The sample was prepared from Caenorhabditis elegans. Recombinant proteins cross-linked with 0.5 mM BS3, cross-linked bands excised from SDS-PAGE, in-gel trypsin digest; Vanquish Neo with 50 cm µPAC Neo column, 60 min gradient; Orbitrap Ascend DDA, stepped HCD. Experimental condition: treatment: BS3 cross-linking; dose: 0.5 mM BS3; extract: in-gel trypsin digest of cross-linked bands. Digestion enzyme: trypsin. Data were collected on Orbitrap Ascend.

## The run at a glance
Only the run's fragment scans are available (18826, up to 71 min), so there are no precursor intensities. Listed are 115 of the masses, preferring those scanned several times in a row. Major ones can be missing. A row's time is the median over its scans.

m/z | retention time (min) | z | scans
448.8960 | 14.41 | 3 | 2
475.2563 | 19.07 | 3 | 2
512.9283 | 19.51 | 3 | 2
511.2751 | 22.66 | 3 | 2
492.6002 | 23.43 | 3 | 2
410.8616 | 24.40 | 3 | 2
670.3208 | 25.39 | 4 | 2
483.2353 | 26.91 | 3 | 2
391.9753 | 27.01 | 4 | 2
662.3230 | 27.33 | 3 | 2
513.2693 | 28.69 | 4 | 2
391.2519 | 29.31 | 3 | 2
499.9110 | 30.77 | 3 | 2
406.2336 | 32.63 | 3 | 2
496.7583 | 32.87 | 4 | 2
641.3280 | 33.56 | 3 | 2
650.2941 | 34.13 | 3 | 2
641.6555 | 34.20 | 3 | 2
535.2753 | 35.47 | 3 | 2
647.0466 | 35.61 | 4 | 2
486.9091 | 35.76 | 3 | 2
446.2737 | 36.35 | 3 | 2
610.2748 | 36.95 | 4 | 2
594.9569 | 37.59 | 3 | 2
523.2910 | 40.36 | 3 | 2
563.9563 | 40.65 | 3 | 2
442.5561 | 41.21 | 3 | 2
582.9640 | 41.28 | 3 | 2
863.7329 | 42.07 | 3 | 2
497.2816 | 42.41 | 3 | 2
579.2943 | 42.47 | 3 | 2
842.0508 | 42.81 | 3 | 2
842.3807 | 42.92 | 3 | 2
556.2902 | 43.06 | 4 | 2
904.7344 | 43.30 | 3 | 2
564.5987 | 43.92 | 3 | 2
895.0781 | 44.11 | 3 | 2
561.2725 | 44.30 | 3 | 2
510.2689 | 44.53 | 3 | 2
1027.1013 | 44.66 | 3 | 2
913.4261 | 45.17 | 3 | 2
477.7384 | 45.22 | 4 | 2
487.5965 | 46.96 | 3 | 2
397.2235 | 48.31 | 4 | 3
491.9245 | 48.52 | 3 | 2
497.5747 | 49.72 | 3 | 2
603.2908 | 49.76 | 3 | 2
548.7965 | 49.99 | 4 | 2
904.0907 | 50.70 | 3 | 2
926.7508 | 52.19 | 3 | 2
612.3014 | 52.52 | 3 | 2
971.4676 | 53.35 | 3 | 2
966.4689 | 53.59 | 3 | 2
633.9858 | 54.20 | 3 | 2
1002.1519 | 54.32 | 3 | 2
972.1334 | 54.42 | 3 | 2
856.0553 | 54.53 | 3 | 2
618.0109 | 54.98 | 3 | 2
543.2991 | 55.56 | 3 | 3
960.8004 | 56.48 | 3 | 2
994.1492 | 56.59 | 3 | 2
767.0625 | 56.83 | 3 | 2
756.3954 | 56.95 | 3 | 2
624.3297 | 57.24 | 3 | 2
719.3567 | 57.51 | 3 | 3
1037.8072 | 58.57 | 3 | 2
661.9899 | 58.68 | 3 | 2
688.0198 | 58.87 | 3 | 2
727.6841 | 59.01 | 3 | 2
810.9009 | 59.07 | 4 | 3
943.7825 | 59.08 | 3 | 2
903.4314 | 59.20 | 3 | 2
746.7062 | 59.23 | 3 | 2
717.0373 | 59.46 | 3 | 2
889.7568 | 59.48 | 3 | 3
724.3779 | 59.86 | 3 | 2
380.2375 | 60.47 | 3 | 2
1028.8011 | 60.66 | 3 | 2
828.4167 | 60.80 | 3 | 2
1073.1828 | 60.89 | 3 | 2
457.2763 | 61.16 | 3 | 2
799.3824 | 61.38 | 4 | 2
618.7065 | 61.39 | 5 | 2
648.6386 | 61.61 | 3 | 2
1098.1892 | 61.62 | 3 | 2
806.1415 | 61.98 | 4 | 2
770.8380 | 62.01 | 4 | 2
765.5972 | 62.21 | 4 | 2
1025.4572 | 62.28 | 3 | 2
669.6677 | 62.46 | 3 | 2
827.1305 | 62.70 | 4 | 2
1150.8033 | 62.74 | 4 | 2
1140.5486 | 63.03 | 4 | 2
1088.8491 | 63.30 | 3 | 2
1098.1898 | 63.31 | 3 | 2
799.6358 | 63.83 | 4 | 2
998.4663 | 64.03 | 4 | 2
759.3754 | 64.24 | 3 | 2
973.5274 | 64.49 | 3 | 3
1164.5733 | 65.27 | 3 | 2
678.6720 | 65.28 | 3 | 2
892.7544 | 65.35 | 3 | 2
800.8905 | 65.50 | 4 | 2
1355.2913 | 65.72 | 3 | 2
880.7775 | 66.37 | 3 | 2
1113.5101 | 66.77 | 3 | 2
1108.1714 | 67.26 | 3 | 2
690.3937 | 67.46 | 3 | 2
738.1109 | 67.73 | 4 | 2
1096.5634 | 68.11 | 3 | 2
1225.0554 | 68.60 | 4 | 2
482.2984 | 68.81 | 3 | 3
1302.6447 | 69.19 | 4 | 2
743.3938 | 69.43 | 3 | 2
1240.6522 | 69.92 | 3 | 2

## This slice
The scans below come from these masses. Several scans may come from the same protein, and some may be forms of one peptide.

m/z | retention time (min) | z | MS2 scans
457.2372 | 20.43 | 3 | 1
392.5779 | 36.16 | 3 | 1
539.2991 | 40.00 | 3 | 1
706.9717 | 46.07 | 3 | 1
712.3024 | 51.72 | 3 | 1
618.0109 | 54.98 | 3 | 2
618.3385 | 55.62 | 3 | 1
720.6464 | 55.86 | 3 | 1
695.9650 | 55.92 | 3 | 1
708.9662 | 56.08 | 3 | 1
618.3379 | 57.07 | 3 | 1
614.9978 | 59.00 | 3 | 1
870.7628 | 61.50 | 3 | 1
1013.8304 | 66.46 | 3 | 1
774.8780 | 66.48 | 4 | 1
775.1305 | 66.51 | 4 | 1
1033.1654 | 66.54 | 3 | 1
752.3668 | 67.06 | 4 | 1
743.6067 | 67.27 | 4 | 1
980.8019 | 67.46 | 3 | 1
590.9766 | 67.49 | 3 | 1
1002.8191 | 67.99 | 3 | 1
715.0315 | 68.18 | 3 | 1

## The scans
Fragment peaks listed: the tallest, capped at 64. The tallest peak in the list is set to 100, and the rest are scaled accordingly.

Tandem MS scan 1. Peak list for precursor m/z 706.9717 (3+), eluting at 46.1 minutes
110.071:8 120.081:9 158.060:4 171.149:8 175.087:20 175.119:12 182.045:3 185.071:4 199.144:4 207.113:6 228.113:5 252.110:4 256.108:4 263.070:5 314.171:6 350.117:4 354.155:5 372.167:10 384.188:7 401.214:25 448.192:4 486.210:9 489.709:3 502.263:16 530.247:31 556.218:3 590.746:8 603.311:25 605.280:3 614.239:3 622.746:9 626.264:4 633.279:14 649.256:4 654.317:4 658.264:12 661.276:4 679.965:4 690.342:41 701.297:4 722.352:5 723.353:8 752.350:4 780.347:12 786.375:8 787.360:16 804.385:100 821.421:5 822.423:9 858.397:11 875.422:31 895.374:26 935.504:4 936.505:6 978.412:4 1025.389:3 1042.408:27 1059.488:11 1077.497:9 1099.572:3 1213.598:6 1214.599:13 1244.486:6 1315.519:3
Explained peaks: 175.12: y1 | 401.21: y3 | 502.26: y4 | 603.31: y5 | 690.34: y6 | 804.39: y7 | 875.42: y8 | 1077.50: y9 | 372.17: b3 | 486.21: b4 | 633.28: b5 | 780.35: b6 | 895.37: b7 | 448.19: b7^2 | 1042.41: b8 | 1244.49: b9 | 622.75: b9^2 | 1315.52: b10 | 658.26: b10^2 | 384.19: y3-NH3 | 786.38: y7-H2O | 787.36: y7-NH3 | 858.40: y8-NH3 | 1059.49: y9-H2O | 530.25: y9-H2O^2 | 661.28: y11-H2O^2 | 354.16: b3-H2O | 978.41: b8-CH4SO | 1025.39: b8-NH3 | 649.26: b10-H2O^2 | 207.11: a2 | 605.28: a5 | 752.35: a6 | 701.30: precursor-NH3^3 | 252.11: internal-HN | 263.07: internal-DM[+15.9949] | 350.12: internal-M[+15.9949]W[+15.9949] | 110.07: immonium H | 120.08: immonium F
Leading candidate: SFHNFFDM[+15.9949]W[+15.9949]ANSTTPER
How sure: 0.90
Protein: Condensin complex subunit capg-1 (capg-1, G5EFJ4)

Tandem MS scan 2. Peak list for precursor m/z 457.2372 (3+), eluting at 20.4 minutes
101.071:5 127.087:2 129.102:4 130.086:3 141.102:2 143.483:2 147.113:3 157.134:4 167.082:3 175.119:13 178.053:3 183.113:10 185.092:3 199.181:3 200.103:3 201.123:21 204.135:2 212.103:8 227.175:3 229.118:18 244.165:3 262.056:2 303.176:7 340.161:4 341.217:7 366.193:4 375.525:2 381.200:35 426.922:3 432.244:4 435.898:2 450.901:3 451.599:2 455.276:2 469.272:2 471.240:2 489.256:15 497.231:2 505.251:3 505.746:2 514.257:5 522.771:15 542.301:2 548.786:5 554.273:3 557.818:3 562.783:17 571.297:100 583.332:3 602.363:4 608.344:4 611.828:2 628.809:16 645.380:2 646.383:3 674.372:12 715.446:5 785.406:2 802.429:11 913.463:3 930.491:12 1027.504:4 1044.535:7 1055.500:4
Explained peaks: 175.12: y1 | 303.18: y2 | 489.26: y3 | 674.37: y4 | 802.43: y5 | 930.49: y6 | 1044.54: y7 | 522.77: y7^2 | 571.30: y8^2 | 381.20: y8^3 | 628.81: y9^2 | 229.12: b2 | 785.41: y5-NH3 | 913.46: y6-NH3 | 1027.50: y7-NH3 | 514.26: y7-NH3^2 | 562.78: y8-NH3^2 | 201.12: a2 | 212.10: internal-PN | 340.16: internal-PNQ | 101.07: immonium Q
Leading candidate: IDPNQQK[+57.0215]WQR
How sure: 0.90
Protein: Condensin complex subunit capg-1 (capg-1, G5EFJ4)

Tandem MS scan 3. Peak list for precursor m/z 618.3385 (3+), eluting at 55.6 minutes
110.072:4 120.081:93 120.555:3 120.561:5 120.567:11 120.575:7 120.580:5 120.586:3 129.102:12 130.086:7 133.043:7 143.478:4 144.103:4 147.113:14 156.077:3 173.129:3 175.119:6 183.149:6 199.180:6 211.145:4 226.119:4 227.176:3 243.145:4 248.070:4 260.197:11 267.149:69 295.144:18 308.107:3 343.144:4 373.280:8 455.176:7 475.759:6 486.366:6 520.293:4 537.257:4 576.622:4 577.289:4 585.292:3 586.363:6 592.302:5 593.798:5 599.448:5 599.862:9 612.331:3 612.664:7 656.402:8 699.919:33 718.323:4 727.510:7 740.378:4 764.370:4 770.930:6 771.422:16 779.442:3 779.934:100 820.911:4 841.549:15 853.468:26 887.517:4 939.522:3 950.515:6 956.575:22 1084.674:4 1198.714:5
Explained peaks: 147.11: y1 | 260.20: y2 | 373.28: y3 | 486.37: y4 | 599.45: y5 | 727.51: y6 | 841.55: y7 | 956.58: y8 | 1084.67: y9 | 1198.71: y10 | 599.86: y10^2 | 656.40: y11^2 | 699.92: y12^2 | 779.93: y13^2 | 520.29: y13^3 | 853.47: y14^2 | 295.14: b2 | 455.18: b3 | 129.10: y1-H2O | 130.09: y1-NH3 | 770.93: y13-H2O^2 | 771.42: y13-NH3^2 | 267.15: a2 | 612.33: precursor-H2O^3 | 612.66: precursor-NH3^3 | 199.18: internal-LL-CO | 227.18: internal-LL | 243.15: internal-NK | 248.07: internal-C[+57.0215]S | 308.11: internal-FC[+57.0215] | 120.08: immonium F | 133.04: immonium C(cam)
Leading candidate: FFC[+57.0215]SINKN[+0.9840]NQLLLIK
How sure: 0.95
Protein: Condensin complex subunit capg-1 (capg-1, G5EFJ4)

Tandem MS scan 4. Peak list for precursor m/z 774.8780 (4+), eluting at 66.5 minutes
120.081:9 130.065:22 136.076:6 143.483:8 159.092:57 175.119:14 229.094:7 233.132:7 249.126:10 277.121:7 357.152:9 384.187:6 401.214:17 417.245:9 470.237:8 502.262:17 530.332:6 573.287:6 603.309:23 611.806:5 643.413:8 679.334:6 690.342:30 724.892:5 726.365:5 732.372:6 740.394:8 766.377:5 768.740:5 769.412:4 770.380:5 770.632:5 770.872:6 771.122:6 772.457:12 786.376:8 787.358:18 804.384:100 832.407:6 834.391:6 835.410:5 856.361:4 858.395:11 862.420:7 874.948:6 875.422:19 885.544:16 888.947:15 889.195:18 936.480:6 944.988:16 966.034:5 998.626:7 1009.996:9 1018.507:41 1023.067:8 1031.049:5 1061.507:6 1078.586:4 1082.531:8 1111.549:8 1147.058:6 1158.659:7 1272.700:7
Explained peaks: 175.12: y1 | 401.21: y3 | 502.26: y4 | 603.31: y5 | 690.34: y6 | 804.38: y7 | 875.42: y8 | 1061.51: y9 | 229.09: b2 | 357.15: b3 | 470.24: b4 | 944.99: b15^2 | 1018.51: b16^2 | 679.33: b16^3 | 1111.55: b17^2 | 1147.06: b18^2 | 384.19: y3-NH3 | 786.38: y7-H2O | 787.36: y7-NH3 | 858.40: y8-NH3 | 936.48: b15-NH3^2 | 1010.00: b16-NH3^2 | 770.38: precursor-H2O^4 | 120.08: immonium F | 159.09: immonium W | 770.63: precursor-H2O^4 iso1
Leading candidate: NNQLLLIKSFH[+57.0215]NFFDM[+15.9949]WANSTTPER
How sure: 0.30
Could also be: NNQLLLIK[+57.0215]SFHNFFDM[+15.9949]WANSTTPER, 0.30; NNQLLLIKSFHNFFD[+57.0215]M[+15.9949]WANSTTPER, 0.05; other, 0.35
The fragments leave the site open.
Protein: Condensin complex subunit capg-1 (capg-1, G5EFJ4), if the peptide is right

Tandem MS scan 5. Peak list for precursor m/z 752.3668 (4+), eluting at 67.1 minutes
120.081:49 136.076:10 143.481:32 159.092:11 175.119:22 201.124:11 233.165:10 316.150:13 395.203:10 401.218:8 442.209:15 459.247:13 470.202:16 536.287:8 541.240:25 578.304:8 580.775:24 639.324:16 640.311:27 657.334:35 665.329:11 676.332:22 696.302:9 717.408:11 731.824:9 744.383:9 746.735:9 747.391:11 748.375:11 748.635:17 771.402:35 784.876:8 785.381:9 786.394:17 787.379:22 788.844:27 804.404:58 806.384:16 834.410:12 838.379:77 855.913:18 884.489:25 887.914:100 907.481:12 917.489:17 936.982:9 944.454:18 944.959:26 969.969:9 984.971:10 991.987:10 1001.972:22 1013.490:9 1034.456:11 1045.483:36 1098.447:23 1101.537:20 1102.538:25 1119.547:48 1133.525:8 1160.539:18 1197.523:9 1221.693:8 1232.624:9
Explained peaks: 175.12: y1 | 536.29: y4 | 665.33: y5 | 1098.45: y9 | 1197.52: y10 | 696.30: y11^2 | 731.82: y12^2 | 788.84: y13^2 | 838.38: y14^2 | 887.91: y15^2 | 944.45: y16^2 | 1001.97: y17^2 | 1045.48: y18^2 | 657.33: b6 | 804.40: b7 | 917.49: b8 | 1119.55: b10 | 1232.62: b11 | 1034.46: y9-CH4SO | 1133.53: y10-CH4SO | 806.38: y14-CH4SO^2 | 855.91: y15-CH4SO^2 | 969.97: y17-CH4SO^2 | 1013.49: y18-CH4SO^2 | 470.20: b4-NH3 | 541.24: b5-NH3 | 639.32: b6-H2O | 640.31: b6-NH3 | 786.39: b7-H2O | 787.38: b7-NH3 | 1101.54: b10-H2O | 201.12: internal-LS | 316.15: internal-LSD | 120.08: immonium F | 944.96: y16^2 iso1 | 1102.54: b10-H2O iso1
Leading candidate: QPNFAVFLSDIVVNAH[+57.0215]VSGEC[+57.0215]ETM[+15.9949]LR
How sure: 0.90
Protein: Condensin complex subunit capg-1 (capg-1, G5EFJ4)

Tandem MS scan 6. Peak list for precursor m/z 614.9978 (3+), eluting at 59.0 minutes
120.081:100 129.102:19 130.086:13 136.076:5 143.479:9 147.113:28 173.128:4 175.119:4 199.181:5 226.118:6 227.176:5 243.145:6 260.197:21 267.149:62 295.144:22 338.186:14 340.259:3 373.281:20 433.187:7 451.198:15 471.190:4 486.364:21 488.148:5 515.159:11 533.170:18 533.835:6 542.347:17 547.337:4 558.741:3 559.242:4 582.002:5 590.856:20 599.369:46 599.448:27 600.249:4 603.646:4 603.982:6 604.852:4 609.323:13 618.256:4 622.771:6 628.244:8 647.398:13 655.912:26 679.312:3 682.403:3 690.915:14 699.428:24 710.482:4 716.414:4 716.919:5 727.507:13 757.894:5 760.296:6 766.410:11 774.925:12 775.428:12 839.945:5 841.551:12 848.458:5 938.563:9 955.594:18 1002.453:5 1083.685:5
Against scan 3, this peptide measures about 10.02 Da lighter. The peaks in common include scan 3's b2, y1, y2, y3, y4, y5, y6 and y7. Moved by the same mass, divided by the ion's charge: scan 3's y13^2 to 774.93, y14^2 to 848.46.
Explained peaks: 147.11: y1 | 260.20: y2 | 373.28: y3 | 486.36: y4 | 599.45: y5 | 727.51: y6 | 841.55: y7 | 955.59: y8 | 1083.69: y9 | 542.35: y9^2 | 599.37: y10^2 | 655.91: y11^2 | 699.43: y12^2 | 774.93: y13^2 | 848.46: y14^2 | 295.14: b2 | 533.17: b4 | 760.30: b6 | 558.74: b9^2 | 622.77: b10^2 | 679.31: b11^2 | 129.10: y1-H2O | 130.09: y1-NH3 | 710.48: y6-NH3 | 938.56: y8-NH3 | 533.84: y9-NH3^2 | 590.86: y10-NH3^2 | 647.40: y11-NH3^2 | 690.92: y12-NH3^2 | 766.41: y13-NH3^2 | 515.16: b4-H2O | 628.24: b5-H2O | 267.15: a2 | 609.32: precursor-NH3^3 | 199.18: internal-LL-CO | 227.18: internal-LL | 243.15: internal-NK | 340.26: internal-LLL | 120.08: immonium F | 559.24: b9^2 iso1 | 775.43: y13^2 iso1
Leading candidate: FFC[+47.9847]SINKNNQLLLIK
How sure: 0.90
Protein: Condensin complex subunit capg-1 (capg-1, G5EFJ4)

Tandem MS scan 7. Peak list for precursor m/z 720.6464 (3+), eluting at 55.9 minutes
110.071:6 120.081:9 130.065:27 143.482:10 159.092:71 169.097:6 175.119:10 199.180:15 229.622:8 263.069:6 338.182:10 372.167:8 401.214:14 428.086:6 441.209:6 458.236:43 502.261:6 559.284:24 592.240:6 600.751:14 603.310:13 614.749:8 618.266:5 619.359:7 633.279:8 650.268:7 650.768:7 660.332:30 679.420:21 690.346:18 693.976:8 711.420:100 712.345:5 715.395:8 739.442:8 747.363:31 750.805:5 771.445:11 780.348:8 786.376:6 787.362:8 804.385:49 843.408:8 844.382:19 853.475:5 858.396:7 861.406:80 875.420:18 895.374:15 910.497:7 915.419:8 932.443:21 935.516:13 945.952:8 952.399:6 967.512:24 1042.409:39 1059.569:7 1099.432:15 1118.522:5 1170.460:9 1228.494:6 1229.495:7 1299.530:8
Relative to scan 1, this peptide measures about 41.02 Da heavier. The peaks in common include scan 1's b3, b5, b6, b7, b8 and y1. Moved by the same mass: that scan's y9 to 1118.52.
Explained peaks: 175.12: y1 | 458.24: y3 | 229.62: y3^2 | 559.28: y4 | 660.33: y5 | 747.36: y6 | 861.41: y7 | 932.44: y8 | 1118.52: y9 | 372.17: b3 | 633.28: b5 | 780.35: b6 | 895.37: b7 | 1042.41: b8 | 1228.49: b9 | 614.75: b9^2 | 1299.53: b10 | 650.27: b10^2 | 750.81: b12^2 | 441.21: y3-NH3 | 844.38: y7-NH3 | 915.42: y8-NH3 | 263.07: internal-DM[+15.9949] | 110.07: immonium H | 120.08: immonium F | 159.09: immonium W | 650.77: b10^2 iso1 | 1229.50: b9 iso1
Leading candidate: SFHNFFDM[+15.9949]WANSTTPE[+57.0215]R
How sure: 0.75
Could also be: other, 0.25
Protein: Condensin complex subunit capg-1 (capg-1, G5EFJ4), if the peptide is right

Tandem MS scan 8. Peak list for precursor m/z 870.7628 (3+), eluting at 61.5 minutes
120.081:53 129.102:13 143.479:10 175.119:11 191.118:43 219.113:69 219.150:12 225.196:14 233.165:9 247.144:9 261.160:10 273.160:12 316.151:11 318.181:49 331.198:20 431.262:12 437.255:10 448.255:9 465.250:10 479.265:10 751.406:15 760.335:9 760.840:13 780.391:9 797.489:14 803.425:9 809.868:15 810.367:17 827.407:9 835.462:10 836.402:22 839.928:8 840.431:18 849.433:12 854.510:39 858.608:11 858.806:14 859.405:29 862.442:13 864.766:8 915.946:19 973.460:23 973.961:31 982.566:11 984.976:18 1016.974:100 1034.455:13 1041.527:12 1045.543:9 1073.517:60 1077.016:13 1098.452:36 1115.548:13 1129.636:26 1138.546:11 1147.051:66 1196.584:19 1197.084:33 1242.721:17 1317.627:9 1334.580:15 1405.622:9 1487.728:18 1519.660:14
Explained peaks: 175.12: y1 | 1098.45: y9 | 1334.58: y11 | 1405.62: y12 | 1519.66: y13 | 760.34: y13^2 | 809.87: y14^2 | 859.41: y15^2 | 915.95: y16^2 | 1016.97: y18^2 | 1073.52: y19^2 | 1147.05: y20^2 | 1196.58: y21^2 | 219.11: b2 | 318.18: b3 | 465.25: b4 | 780.39: b7 | 1034.46: y9-CH4SO | 827.41: y15-CH4SO^2 | 984.98: y18-CH4SO^2 | 1138.55: y20-NH3^2 | 191.12: a2 | 437.26: a4 | 849.43: precursor-CH4SO^3 | 219.15: internal-VF-CO | 233.17: internal-FL-CO | 247.14: internal-VF | 261.16: internal-FL | 316.15: internal-LSD | 431.26: internal-AVFL | 120.08: immonium F | 760.84: y13^2 iso1 | 810.37: y14^2 iso1 | 1197.08: y21^2 iso1
Leading candidate: FAVFLSDIVVNAHVSGEC[+57.0215]ETM[+15.9949]LR
How sure: 0.99
Protein: Condensin complex subunit capg-1 (capg-1, G5EFJ4)

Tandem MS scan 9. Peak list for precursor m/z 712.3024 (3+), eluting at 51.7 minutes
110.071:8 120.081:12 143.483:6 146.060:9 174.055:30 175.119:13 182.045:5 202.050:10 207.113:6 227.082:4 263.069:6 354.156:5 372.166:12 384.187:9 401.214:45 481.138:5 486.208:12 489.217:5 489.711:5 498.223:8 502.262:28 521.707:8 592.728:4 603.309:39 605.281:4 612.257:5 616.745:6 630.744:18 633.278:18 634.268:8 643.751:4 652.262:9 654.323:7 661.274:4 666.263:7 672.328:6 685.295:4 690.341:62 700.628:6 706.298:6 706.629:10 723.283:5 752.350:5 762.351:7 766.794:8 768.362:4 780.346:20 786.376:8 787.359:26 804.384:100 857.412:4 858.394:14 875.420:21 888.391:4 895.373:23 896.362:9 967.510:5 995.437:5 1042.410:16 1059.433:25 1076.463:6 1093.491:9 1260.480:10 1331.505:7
Against scan 1, this peptide measures about 15.99 Da heavier. Recurring here: that scan's b8, y1, y3, y4, y5, y6, y7 and y8. Moved by the same mass, divided by the ion's charge: scan 1's b9 to 1260.48, b9^2 to 630.74, b10 to 1331.51, b10^2 to 666.26, y9 to 1093.49.
Explained peaks: 175.12: y1 | 401.21: y3 | 502.26: y4 | 603.31: y5 | 690.34: y6 | 804.38: y7 | 875.42: y8 | 1093.49: y9 | 634.27: y15^3 | 372.17: b3 | 486.21: b4 | 633.28: b5 | 780.35: b6 | 895.37: b7 | 1042.41: b8 | 521.71: b8^2 | 1260.48: b9 | 630.74: b9^2 | 1331.51: b10 | 666.26: b10^2 | 723.28: b11^2 | 766.79: b12^2 | 384.19: y3-NH3 | 672.33: y6-H2O | 786.38: y7-H2O | 787.36: y7-NH3 | 857.41: y8-H2O | 858.39: y8-NH3 | 1076.46: y9-NH3 | 612.26: y10-NH3^2 | 354.16: b3-H2O | 207.11: a2 | 605.28: a5 | 752.35: a6 | 706.30: precursor-H2O^3 | 706.63: precursor-NH3^3 | 263.07: internal-DM[+15.9949] | 481.14: internal-DM[+15.9949]W[+31.9898] | 110.07: immonium H | 120.08: immonium F
Leading candidate: SFHNFFDM[+15.9949]W[+31.9898]ANSTTPER
How sure: 0.90
Protein: Condensin complex subunit capg-1 (capg-1, G5EFJ4)

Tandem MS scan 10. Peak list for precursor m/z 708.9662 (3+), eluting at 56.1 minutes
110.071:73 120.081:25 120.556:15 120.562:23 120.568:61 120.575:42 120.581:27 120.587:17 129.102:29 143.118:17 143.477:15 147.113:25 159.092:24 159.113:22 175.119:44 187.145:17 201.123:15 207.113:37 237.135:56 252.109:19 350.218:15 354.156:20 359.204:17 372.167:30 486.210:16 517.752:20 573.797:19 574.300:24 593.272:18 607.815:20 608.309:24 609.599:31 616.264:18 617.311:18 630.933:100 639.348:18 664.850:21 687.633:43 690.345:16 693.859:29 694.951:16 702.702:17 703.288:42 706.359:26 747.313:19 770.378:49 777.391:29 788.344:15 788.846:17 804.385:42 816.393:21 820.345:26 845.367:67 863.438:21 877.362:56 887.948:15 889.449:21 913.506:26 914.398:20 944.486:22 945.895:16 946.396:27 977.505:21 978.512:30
Explained peaks: 175.12: y1 | 690.35: y6 | 804.39: y7 | 820.35: y13^2 | 877.36: y14^2 | 945.90: y15^2 | 630.93: y15^3 | 372.17: b3 | 486.21: b4 | 788.34: y13-CH4SO^2 | 845.37: y14-CH4SO^2 | 354.16: b3-H2O | 207.11: a2 | 687.63: precursor-CH4SO^3 | 703.29: precursor-NH3^3 | 110.07: immonium H | 120.08: immonium F | 159.09: immonium W | 788.85: y13-CH4SO^2 iso1 | 946.40: y15^2 iso1
Leading candidate: SFHNFFDM[+15.9949]WANSTTPER with a sodium ion in place of a proton (+21.982 Da) (unlocalised)
How sure: 0.35
Could also be: other, 0.65
Protein: Condensin complex subunit capg-1 (capg-1, G5EFJ4), if the peptide is right

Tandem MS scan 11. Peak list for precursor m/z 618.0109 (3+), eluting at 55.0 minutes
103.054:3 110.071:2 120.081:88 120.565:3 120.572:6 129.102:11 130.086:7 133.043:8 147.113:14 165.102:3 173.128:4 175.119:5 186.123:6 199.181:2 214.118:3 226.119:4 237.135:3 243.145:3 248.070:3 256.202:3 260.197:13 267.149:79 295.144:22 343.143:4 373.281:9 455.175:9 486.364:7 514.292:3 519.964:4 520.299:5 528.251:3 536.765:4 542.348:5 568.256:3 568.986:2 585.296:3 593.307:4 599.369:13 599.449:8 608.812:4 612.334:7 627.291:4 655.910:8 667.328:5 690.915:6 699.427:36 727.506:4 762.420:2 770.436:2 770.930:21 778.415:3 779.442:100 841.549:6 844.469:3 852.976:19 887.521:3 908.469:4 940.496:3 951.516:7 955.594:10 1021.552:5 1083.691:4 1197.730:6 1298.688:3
Compared with scan 3, the neutral mass is about 0.98 Da lighter. The peaks in common include that scan's b3, y1, y2, y3, y4, y5, y6 and y7. Moved by the same mass, divided by the ion's charge: that scan's y8 to 955.59, y9 to 1083.69, y10 to 1197.73, y10^2 to 599.37, y11^2 to 655.91.
Explained peaks: 147.11: y1 | 260.20: y2 | 373.28: y3 | 486.36: y4 | 599.45: y5 | 727.51: y6 | 841.55: y7 | 955.59: y8 | 1083.69: y9 | 542.35: y9^2 | 1197.73: y10 | 599.37: y10^2 | 655.91: y11^2 | 699.43: y12^2 | 779.44: y13^2 | 519.96: y13^3 | 852.98: y14^2 | 568.99: y14^3 | 295.14: b2 | 455.18: b3 | 627.29: b10^2 | 129.10: y1-H2O | 130.09: y1-NH3 | 690.92: y12-NH3^2 | 770.44: y13-H2O^2 | 770.93: y13-NH3^2 | 267.15: a2 | 612.33: precursor-NH3^3 | 243.15: internal-NK | 248.07: internal-C[+57.0215]S | 120.08: immonium F | 133.04: immonium C(cam) | 520.30: y13^3 iso1
Leading candidate: FFC[+57.0215]SINKNNQLLLIK
How sure: 0.99
Protein: Condensin complex subunit capg-1 (capg-1, G5EFJ4)

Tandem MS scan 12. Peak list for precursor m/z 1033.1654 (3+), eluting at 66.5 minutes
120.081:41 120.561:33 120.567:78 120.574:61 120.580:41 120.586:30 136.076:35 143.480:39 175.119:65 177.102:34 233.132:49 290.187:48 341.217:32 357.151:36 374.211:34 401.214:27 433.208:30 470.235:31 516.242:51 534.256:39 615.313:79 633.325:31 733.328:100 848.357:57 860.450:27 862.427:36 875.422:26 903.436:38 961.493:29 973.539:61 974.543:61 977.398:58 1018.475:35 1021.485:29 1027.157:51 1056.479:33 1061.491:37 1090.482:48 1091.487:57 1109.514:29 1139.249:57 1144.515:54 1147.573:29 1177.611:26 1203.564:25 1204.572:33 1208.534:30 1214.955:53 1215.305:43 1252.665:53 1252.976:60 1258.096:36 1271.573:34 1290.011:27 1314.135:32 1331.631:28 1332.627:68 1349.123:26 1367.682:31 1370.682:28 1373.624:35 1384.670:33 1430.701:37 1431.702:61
Explained peaks: 175.12: y1 | 401.21: y3 | 875.42: y8 | 1061.49: y9 | 1208.53: y10 | 1258.10: y20^2 | 357.15: b3 | 470.24: b4 | 1204.57: b19^2 | 1349.12: b22^2 | 1027.16: precursor-H2O^3 | 120.08: immonium F
Leading candidate: NNQLLLIK[+58.0055]SFHNFFDM[+15.9949]WANSTTPER
How sure: 0.35
Could also be: other, 0.65
Protein: Condensin complex subunit capg-1 (capg-1, G5EFJ4), if the peptide is right

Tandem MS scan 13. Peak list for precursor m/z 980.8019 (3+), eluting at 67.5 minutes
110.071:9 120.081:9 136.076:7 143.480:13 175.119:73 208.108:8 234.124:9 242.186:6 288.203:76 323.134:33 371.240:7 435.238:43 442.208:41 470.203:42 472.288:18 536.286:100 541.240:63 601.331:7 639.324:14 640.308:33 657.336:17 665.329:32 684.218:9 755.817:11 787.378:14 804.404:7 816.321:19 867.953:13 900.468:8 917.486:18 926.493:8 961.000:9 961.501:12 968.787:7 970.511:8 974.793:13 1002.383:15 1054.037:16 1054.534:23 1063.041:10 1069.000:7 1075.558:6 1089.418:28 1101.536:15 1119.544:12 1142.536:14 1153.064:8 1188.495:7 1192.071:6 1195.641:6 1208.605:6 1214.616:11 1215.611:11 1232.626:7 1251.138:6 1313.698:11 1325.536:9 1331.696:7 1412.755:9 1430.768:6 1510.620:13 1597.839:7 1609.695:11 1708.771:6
Compared with scan 5, the neutral mass is about 66.05 Da lighter. The peaks in common include that scan's b6, b7, b8, b10, b11, y1, y4 and y5. Shifted by that mass, divided by the ion's charge: scan 5's y13^2 to 755.82.
Explained peaks: 175.12: y1 | 288.20: y2 | 435.24: y3 | 536.29: y4 | 665.33: y5 | 816.32: y6 | 1002.38: y8 | 1089.42: y9 | 1188.50: y10 | 1325.54: y11 | 1510.62: y13 | 755.82: y13^2 | 1609.70: y14 | 1708.77: y15 | 1069.00: y19^2 | 1142.54: y20^2 | 1192.07: y21^2 | 657.34: b6 | 804.40: b7 | 917.49: b8 | 1119.54: b10 | 1232.63: b11 | 1331.70: b12 | 1430.77: b13 | 926.49: b17^2 | 1063.04: b20^2 | 371.24: y3-CH4SO | 472.29: y4-CH4SO | 601.33: y5-CH4SO | 208.11: b2-H2O | 323.13: b3-NH3 | 470.20: b4-NH3 | 541.24: b5-NH3 | 639.32: b6-H2O | 640.31: b6-NH3 | 787.38: b7-NH3 | 900.47: b8-NH3 | 1101.54: b10-H2O | 1214.62: b11-H2O | 1215.61: b11-NH3 | 1313.70: b12-H2O | 1412.76: b13-H2O | 1597.84: b15-H2O | 867.95: b16-H2O^2 | 961.00: b18-H2O^2 | 961.50: b18-NH3^2 | 1054.04: b20-H2O^2 | 1054.53: b20-NH3^2 | 974.79: precursor-H2O^3 | 110.07: immonium H | 120.08: immonium F
Leading candidate: QPNFAVFLSDIVVNAHVSGEC[+47.9847]ETM[+15.9949]LR
How sure: 0.90
Protein: Condensin complex subunit capg-1 (capg-1, G5EFJ4)

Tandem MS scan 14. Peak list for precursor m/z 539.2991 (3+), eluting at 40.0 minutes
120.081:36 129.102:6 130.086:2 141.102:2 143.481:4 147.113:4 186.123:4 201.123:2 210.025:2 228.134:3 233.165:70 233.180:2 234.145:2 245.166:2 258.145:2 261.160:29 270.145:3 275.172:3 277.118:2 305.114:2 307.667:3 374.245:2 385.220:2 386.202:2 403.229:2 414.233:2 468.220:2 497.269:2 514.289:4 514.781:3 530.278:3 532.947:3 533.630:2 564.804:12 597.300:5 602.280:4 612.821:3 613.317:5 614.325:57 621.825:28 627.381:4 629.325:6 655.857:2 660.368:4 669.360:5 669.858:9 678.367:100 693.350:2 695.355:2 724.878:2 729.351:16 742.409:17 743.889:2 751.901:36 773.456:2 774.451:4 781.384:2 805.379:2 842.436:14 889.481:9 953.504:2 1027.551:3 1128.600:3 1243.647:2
Explained peaks: 147.11: y1 | 275.17: y2 | 403.23: y3 | 614.33: y5 | 307.67: y5^2 | 729.35: y6 | 842.44: y7 | 1027.55: y8 | 1128.60: y9 | 564.80: y9^2 | 621.83: y10^2 | 678.37: y11^2 | 751.90: y12^2 | 261.16: b2 | 374.25: b3 | 774.45: b6 | 129.10: y1-H2O | 130.09: y1-NH3 | 258.15: y2-NH3 | 385.22: y3-H2O | 386.20: y3-NH3 | 597.30: y5-NH3 | 612.82: y10-H2O^2 | 613.32: y10-NH3^2 | 669.36: y11-H2O^2 | 669.86: y11-NH3^2 | 233.17: a2 | 228.13: internal-LN | 414.23: internal-K[+57.0215]ID | 468.22: internal-PNQQ | 120.08: immonium F
Leading candidate: LFLNTK[+57.0215]IDPNQQK
How sure: 0.90
Protein: Condensin complex subunit capg-1 (capg-1, G5EFJ4)

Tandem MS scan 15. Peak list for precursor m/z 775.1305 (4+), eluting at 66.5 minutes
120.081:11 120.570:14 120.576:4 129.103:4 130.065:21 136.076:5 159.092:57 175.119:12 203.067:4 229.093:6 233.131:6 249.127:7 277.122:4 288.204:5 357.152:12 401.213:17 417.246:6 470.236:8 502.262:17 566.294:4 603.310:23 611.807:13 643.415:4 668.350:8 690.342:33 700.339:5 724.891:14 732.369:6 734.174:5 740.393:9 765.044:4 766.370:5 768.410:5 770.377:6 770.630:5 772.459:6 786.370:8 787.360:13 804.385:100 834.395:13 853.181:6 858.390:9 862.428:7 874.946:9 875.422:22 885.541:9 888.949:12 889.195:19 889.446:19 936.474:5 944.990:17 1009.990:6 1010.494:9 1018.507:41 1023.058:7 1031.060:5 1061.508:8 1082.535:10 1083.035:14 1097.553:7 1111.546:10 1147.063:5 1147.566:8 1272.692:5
Explained peaks: 175.12: y1 | 401.21: y3 | 502.26: y4 | 603.31: y5 | 690.34: y6 | 804.39: y7 | 875.42: y8 | 1061.51: y9 | 229.09: b2 | 357.15: b3 | 470.24: b4 | 1147.57: b18^2 | 786.37: y7-H2O | 787.36: y7-NH3 | 858.39: y8-NH3 | 566.29: b5-NH3 | 936.47: b15-H2O^2 | 1009.99: b16-H2O^2 | 1010.49: b16-NH3^2 | 770.63: precursor-H2O^4 | 120.08: immonium F | 159.09: immonium W
Leading candidate: NNQLLLIK[+58.0055]SFHNFFDM[+15.9949]WANSTTPER
How sure: 0.30
Could also be: other, 0.70
Protein: Condensin complex subunit capg-1 (capg-1, G5EFJ4), if the peptide is right

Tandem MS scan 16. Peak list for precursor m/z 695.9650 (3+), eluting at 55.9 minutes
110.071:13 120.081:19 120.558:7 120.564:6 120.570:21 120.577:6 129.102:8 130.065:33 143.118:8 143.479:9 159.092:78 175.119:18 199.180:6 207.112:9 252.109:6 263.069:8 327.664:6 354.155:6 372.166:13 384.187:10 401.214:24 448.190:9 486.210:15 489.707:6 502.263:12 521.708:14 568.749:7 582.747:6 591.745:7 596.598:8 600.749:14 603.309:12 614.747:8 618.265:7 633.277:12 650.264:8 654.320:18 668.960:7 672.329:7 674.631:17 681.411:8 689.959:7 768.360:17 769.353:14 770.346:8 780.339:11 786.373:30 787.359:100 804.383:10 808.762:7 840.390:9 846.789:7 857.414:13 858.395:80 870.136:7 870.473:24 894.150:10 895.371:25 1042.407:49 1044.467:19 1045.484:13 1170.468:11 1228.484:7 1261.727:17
Against scan 1, the neutral mass is about 33.02 Da lighter. Recurring here: that scan's b6, b7, b7^2, b8, y1, y3, y4 and y5. Shifted by that mass: that scan's y9 to 1044.47.
Explained peaks: 175.12: y1 | 401.21: y3 | 502.26: y4 | 603.31: y5 | 787.36: y7 | 858.40: y8 | 1044.47: y9 | 372.17: b3 | 486.21: b4 | 633.28: b5 | 780.34: b6 | 895.37: b7 | 448.19: b7^2 | 1042.41: b8 | 521.71: b8^2 | 1228.48: b9 | 614.75: b9^2 | 650.26: b10^2 | 384.19: y3-NH3 | 672.33: y6-H2O | 769.35: y7-H2O | 840.39: y8-H2O | 354.16: b3-H2O | 207.11: a2 | 674.63: precursor-CH4SO^3 | 689.96: precursor-H2O^3 | 252.11: internal-HN | 263.07: internal-DM[+15.9949] | 110.07: immonium H | 120.08: immonium F | 159.09: immonium W
Leading candidate: SFHNFFDM[+15.9949]WAN[-17.0265]STTPER
How sure: 0.75
Could also be: other, 0.25
Protein: Condensin complex subunit capg-1 (capg-1, G5EFJ4), if the peptide is right

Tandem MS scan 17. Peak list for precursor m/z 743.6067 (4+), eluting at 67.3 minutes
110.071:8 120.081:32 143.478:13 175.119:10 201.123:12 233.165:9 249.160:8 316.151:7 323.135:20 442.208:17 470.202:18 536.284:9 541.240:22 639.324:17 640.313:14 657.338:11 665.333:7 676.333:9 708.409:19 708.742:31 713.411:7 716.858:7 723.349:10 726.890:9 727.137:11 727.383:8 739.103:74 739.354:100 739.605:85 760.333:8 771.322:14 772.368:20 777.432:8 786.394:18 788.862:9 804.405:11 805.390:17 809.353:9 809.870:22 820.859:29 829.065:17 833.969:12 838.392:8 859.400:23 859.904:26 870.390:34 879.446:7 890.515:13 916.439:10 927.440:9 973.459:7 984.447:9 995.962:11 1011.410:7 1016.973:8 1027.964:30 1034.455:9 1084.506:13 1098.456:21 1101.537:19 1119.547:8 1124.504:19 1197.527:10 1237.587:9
Against scan 5, this peptide measures about 35.04 Da lighter. Shared peaks include that scan's b6, b7, y1, y4, y5, y9 and y10. Shifted by that mass, divided by the ion's charge: scan 5's y17^2 to 984.45, y18^2 to 1027.96.
Explained peaks: 175.12: y1 | 536.28: y4 | 665.33: y5 | 1011.41: y8 | 1098.46: y9 | 1197.53: y10 | 760.33: y13^2 | 809.87: y14^2 | 859.40: y15^2 | 984.45: y17^2 | 1027.96: y18^2 | 1084.51: y19^2 | 723.35: y19^3 | 772.37: y20^3 | 805.39: y21^3 | 829.07: y22^3 | 657.34: b6 | 804.41: b7 | 1034.46: y9-CH4SO | 995.96: y18-CH4SO^2 | 323.14: b3-NH3 | 470.20: b4-NH3 | 541.24: b5-NH3 | 639.32: b6-H2O | 640.31: b6-NH3 | 786.39: b7-H2O | 1124.50: b10-NH3 | 1237.59: b11-NH3 | 879.45: b16-NH3^2 | 739.10: precursor-H2O^4 | 739.35: precursor-NH3^4 | 201.12: internal-LS | 110.07: immonium H | 120.08: immonium F | 739.61: precursor-NH3^4 iso1 | 859.90: y15^2 iso1
Leading candidate: QPNFAVFLSDIVVNAHVSGEC[+57.0215]ETM[+15.9949]LR, carrying a sodium ion in place of a proton (+21.982 Da) at an undetermined site
How sure: 0.90
Protein: Condensin complex subunit capg-1 (capg-1, G5EFJ4)

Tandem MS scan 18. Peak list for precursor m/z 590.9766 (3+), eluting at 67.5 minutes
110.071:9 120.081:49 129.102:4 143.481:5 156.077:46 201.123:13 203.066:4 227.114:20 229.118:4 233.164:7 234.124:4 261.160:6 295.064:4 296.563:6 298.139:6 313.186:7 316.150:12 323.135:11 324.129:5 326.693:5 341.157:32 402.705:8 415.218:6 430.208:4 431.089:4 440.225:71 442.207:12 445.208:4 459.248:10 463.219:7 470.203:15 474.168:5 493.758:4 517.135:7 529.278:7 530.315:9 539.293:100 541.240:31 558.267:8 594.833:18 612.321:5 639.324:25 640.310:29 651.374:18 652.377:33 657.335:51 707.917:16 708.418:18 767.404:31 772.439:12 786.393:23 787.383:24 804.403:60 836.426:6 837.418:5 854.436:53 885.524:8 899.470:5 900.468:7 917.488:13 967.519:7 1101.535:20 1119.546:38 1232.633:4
Against scan 5, the neutral mass is about 1235.53 Da lighter. The peaks in common include scan 5's b6, b7, b8, b10 and b11. Moved by the same mass, divided by the ion's charge: scan 5's y16^2 to 326.69 (y6^2 here).
Explained peaks: 156.08: y1 | 227.11: y2 | 341.16: y3 | 440.23: y4 | 539.29: y5 | 652.38: y6 | 326.69: y6^2 | 767.40: y7 | 854.44: y8 | 967.52: y9 | 558.27: b5 | 657.34: b6 | 804.40: b7 | 917.49: b8 | 1119.55: b10 | 1232.63: b11 | 324.13: y3-NH3 | 836.43: y8-H2O | 837.42: y8-NH3 | 323.14: b3-NH3 | 470.20: b4-NH3 | 541.24: b5-NH3 | 639.32: b6-H2O | 640.31: b6-NH3 | 786.39: b7-H2O | 787.38: b7-NH3 | 899.47: b8-H2O | 900.47: b8-NH3 | 1101.54: b10-H2O | 201.12: internal-LS | 203.07: internal-SD | 229.12: internal-DI | 233.16: internal-FL-CO | 261.16: internal-FL | 298.14: internal-LSD-H2O | 313.19: internal-VVN | 316.15: internal-LSD | 415.22: internal-SDIV | 430.21: internal-PNFA | 463.22: internal-FLSD | 529.28: internal-PNFAV | 110.07: immonium H | 120.08: immonium F
Leading candidate: QPNFAVFLSDIVVNAH
How sure: 0.99
Protein: Condensin complex subunit capg-1 (capg-1, G5EFJ4)

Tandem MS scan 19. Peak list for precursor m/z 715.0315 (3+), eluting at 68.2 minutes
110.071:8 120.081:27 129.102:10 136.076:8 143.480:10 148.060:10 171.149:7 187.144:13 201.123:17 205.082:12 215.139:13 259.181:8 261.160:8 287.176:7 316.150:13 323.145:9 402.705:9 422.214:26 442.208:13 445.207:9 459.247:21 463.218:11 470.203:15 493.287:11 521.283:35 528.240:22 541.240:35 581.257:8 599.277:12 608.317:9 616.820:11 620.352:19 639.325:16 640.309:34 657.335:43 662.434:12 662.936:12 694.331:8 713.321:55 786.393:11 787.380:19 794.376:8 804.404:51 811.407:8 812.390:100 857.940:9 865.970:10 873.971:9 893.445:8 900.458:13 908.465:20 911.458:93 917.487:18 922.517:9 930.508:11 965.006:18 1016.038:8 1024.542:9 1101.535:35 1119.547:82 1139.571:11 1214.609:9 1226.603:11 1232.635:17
Compared with scan 18, this peptide measures about 372.16 Da heavier. Shared peaks include scan 18's b6, b7, b8, b10 and b11. Shifted by that mass: that scan's y1 to 528.24 (y5 here), y2 to 599.28 (y6 here), y3 to 713.32 (y7 here), y4 to 812.39 (y8 here), y5 to 911.46 (y9 here).
Explained peaks: 148.06: y1 | 205.08: y2 | 528.24: y5 | 599.28: y6 | 713.32: y7 | 812.39: y8 | 911.46: y9 | 1024.54: y10 | 1139.57: y11 | 1226.60: y12 | 657.34: b6 | 804.40: b7 | 917.49: b8 | 1119.55: b10 | 1232.64: b11 | 794.38: y8-H2O | 893.45: y9-H2O | 470.20: b4-NH3 | 541.24: b5-NH3 | 639.33: b6-H2O | 640.31: b6-NH3 | 786.39: b7-H2O | 787.38: b7-NH3 | 900.46: b8-NH3 | 1101.54: b10-H2O | 1214.61: b11-H2O | 201.12: internal-LS | 261.16: internal-FL | 316.15: internal-LSD | 323.15: internal-NAH | 422.21: internal-VNAH | 463.22: internal-FLSD | 110.07: immonium H | 120.08: immonium F
Leading candidate: QPNFAVFLSDIVVNAHVSGE
How sure: 0.99
Protein: Condensin complex subunit capg-1 (capg-1, G5EFJ4)

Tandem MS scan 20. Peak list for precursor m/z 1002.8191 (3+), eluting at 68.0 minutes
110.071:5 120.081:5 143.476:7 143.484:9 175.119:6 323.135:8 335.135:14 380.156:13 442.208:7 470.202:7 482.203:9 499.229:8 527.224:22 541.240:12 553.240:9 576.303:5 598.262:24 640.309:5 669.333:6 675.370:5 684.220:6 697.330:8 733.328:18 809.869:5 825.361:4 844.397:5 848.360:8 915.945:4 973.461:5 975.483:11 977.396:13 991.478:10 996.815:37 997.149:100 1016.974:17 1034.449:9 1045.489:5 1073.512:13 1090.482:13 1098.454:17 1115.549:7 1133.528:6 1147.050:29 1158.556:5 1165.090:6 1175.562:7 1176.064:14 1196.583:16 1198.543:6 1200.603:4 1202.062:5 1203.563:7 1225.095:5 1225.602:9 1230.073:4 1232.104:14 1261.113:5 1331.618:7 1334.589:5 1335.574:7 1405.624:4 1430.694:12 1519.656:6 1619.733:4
Explained peaks: none made
Leading candidate: none found

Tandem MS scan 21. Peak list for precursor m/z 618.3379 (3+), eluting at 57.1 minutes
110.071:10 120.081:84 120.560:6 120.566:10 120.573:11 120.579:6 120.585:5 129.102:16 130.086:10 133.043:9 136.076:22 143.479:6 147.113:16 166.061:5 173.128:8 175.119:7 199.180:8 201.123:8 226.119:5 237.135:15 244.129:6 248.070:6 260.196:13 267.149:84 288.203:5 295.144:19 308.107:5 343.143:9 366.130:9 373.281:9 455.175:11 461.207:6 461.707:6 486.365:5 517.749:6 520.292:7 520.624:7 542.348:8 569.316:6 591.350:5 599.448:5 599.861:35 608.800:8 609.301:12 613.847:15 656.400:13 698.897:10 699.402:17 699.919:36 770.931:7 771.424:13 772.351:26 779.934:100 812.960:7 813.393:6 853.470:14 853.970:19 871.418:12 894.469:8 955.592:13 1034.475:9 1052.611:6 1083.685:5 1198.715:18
The same precursor as scan 3. A modification may sit on another residue here, which would move the fragments between the two sites. The peaks in common include scan 3's y5, y10, y10^2, y11^2, y12^2, y13^2, y13^3 and y14^2.
Explained peaks: 147.11: y1 | 260.20: y2 | 373.28: y3 | 486.37: y4 | 599.45: y5 | 955.59: y8 | 1083.69: y9 | 542.35: y9^2 | 1198.72: y10 | 599.86: y10^2 | 656.40: y11^2 | 699.92: y12^2 | 779.93: y13^2 | 520.29: y13^3 | 853.47: y14^2 | 569.32: y14^3 | 295.14: b2 | 455.18: b3 | 129.10: y1-H2O | 130.09: y1-NH3 | 591.35: y10-NH3^2 | 770.93: y13-H2O^2 | 771.42: y13-NH3^2 | 267.15: a2 | 173.13: internal-SI-CO | 201.12: internal-SI | 244.13: internal-N[+0.9840]K | 248.07: internal-C[+57.0215]S | 308.11: internal-FC[+57.0215] | 120.08: immonium F | 133.04: immonium C(cam) | 520.62: y13^3 iso1 | 853.97: y14^2 iso1
Leading candidate: FFC[+57.0215]SIN[+0.9840]KNNQLLLIK
How sure: 0.99
Protein: Condensin complex subunit capg-1 (capg-1, G5EFJ4)

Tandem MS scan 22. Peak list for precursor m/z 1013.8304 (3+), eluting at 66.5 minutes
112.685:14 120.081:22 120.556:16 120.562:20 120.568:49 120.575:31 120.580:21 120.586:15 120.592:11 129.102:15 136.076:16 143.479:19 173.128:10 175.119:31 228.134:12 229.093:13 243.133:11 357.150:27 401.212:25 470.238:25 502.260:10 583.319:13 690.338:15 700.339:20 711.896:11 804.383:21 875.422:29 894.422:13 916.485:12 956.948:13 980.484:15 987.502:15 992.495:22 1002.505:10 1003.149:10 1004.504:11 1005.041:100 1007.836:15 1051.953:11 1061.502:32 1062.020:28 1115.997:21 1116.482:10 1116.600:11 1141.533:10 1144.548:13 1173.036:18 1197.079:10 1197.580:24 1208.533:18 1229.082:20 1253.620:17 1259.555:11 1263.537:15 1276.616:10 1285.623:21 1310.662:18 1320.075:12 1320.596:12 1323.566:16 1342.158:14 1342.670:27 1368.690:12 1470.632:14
Compared with scan 1, the neutral mass is about 920.58 Da heavier. The peaks in common include that scan's y1, y3, y4, y6, y7 and y8.
Explained peaks: 175.12: y1 | 401.21: y3 | 502.26: y4 | 690.34: y6 | 804.38: y7 | 875.42: y8 | 1061.50: y9 | 1208.53: y10 | 1323.57: y11 | 1470.63: y12 | 1051.95: y17^2 | 1116.00: y18^2 | 1229.08: y20^2 | 1285.62: y21^2 | 1342.16: y22^2 | 229.09: b2 | 357.15: b3 | 470.24: b4 | 583.32: b5 | 711.90: b12^2 | 916.49: b15^2 | 1259.56: y11-CH4SO | 1197.08: y20-CH4SO^2 | 1253.62: y21-CH4SO^2 | 1276.62: y21-H2O^2 | 992.50: precursor-CH4SO^3 | 1007.84: precursor-H2O^3 | 120.08: immonium F | 1197.58: y20-CH4SO^2 iso1 | 1342.67: y22^2 iso1
Leading candidate: NNQLLLIKSFHNFFDM[+15.9949]WANSTTPER
How sure: 0.99
Protein: Condensin complex subunit capg-1 (capg-1, G5EFJ4)

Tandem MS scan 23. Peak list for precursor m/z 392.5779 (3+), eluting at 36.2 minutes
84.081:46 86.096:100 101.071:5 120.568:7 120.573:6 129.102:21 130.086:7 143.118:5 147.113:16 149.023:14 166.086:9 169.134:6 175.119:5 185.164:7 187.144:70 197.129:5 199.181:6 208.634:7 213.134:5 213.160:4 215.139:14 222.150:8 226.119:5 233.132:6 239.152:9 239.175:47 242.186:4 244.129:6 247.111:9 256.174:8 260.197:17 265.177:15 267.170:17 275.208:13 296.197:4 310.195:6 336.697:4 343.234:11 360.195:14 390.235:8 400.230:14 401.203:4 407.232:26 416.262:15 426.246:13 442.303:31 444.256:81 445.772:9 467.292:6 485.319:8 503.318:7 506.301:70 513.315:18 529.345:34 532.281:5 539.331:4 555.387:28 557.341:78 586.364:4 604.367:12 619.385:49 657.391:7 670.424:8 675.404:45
Explained peaks: 147.11: y1 | 260.20: y2 | 407.23: y3 | 506.30: y4 | 619.39: y5 | 310.20: y5^2 | 256.17: b2 | 444.26: b4 | 557.34: b5 | 670.42: b6 | 129.10: y1-H2O | 130.09: y1-NH3 | 242.19: y2-H2O | 343.23: y3-CH4SO | 442.30: y4-CH4SO | 555.39: y5-CH4SO | 239.15: b2-NH3 | 426.25: b4-H2O | 539.33: b5-H2O | 416.26: a4 | 529.35: a5 | 185.16: internal-IV-CO | 187.14: internal-TI-CO | 197.13: internal-TI-H2O | 213.16: internal-IV | 215.14: internal-TI | 247.11: internal-VM[+15.9949] | 360.20: internal-IVM[+15.9949] | 84.08: immonium K-NH3 | 86.10: immonium L/I
Leading candidate: VRSTIIVM[+15.9949]LK
How sure: 0.99
Protein: Condensin complex subunit capg-1 (capg-1, G5EFJ4)

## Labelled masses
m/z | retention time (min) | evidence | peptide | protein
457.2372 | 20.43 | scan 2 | IDPNQQK[+57.0215]WQR | capg-1
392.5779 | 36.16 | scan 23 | VRSTIIVM[+15.9949]LK | capg-1
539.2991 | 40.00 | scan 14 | LFLNTK[+57.0215]IDPNQQK | capg-1
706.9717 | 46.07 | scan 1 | SFHNFFDM[+15.9949]W[+15.9949]ANSTTPER | capg-1
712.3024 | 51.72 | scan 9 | SFHNFFDM[+15.9949]W[+31.9898]ANSTTPER | capg-1
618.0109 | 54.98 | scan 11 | FFC[+57.0215]SINKNNQLLLIK | capg-1
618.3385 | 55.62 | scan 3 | FFC[+57.0215]SINKN[+0.9840]NQLLLIK | capg-1
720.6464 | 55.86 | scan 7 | SFHNFFDM[+15.9949]WANSTTPE[+57.0215]R (uncertain) | capg-1, if the peptide is right
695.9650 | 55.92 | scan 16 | SFHNFFDM[+15.9949]WAN[-17.0265]STTPER (uncertain) | capg-1, if the peptide is right
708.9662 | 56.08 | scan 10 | SFHNFFDM[+15.9949]WANSTTPER + a sodium ion in place of a proton (+21.982 Da) (site open) (only a guess) | capg-1, if the peptide is right
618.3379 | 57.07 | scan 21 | FFC[+57.0215]SIN[+0.9840]KNNQLLLIK | capg-1
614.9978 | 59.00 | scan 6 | FFC[+47.9847]SINKNNQLLLIK | capg-1
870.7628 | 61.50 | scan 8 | FAVFLSDIVVNAHVSGEC[+57.0215]ETM[+15.9949]LR | capg-1
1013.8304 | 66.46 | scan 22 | NNQLLLIKSFHNFFDM[+15.9949]WANSTTPER | capg-1
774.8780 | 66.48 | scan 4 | NNQLLLIKSFH[+57.0215]NFFDM[+15.9949]WANSTTPER (only a guess) | capg-1, if the peptide is right
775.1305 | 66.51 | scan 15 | NNQLLLIK[+58.0055]SFHNFFDM[+15.9949]WANSTTPER (only a guess) | capg-1, if the peptide is right
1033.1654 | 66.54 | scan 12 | NNQLLLIK[+58.0055]SFHNFFDM[+15.9949]WANSTTPER (only a guess) | capg-1, if the peptide is right
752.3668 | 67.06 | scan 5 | QPNFAVFLSDIVVNAH[+57.0215]VSGEC[+57.0215]ETM[+15.9949]LR | capg-1
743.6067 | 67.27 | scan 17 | QPNFAVFLSDIVVNAHVSGEC[+57.0215]ETM[+15.9949]LR with a sodium ion in place of a proton (+21.982 Da) (unlocalised) | capg-1
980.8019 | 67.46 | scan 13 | QPNFAVFLSDIVVNAHVSGEC[+47.9847]ETM[+15.9949]LR | capg-1
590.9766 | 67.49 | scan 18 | QPNFAVFLSDIVVNAH | capg-1
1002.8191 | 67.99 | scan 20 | unknown | -
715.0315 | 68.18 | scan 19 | QPNFAVFLSDIVVNAHVSGE | capg-1

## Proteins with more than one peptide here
- Scans 1, 2, 3, 5, 6, 8, 9, 11, 13, 14, 17, 18, 19, 21, 22 and 23: 10 peptides of Condensin complex subunit capg-1 (capg-1, G5EFJ4). These scans cover residues 799-824, 832-847 and 868-909 of its 1153 residues. Scans 4, 7, 10, 12, 15 and 16 may belong here too.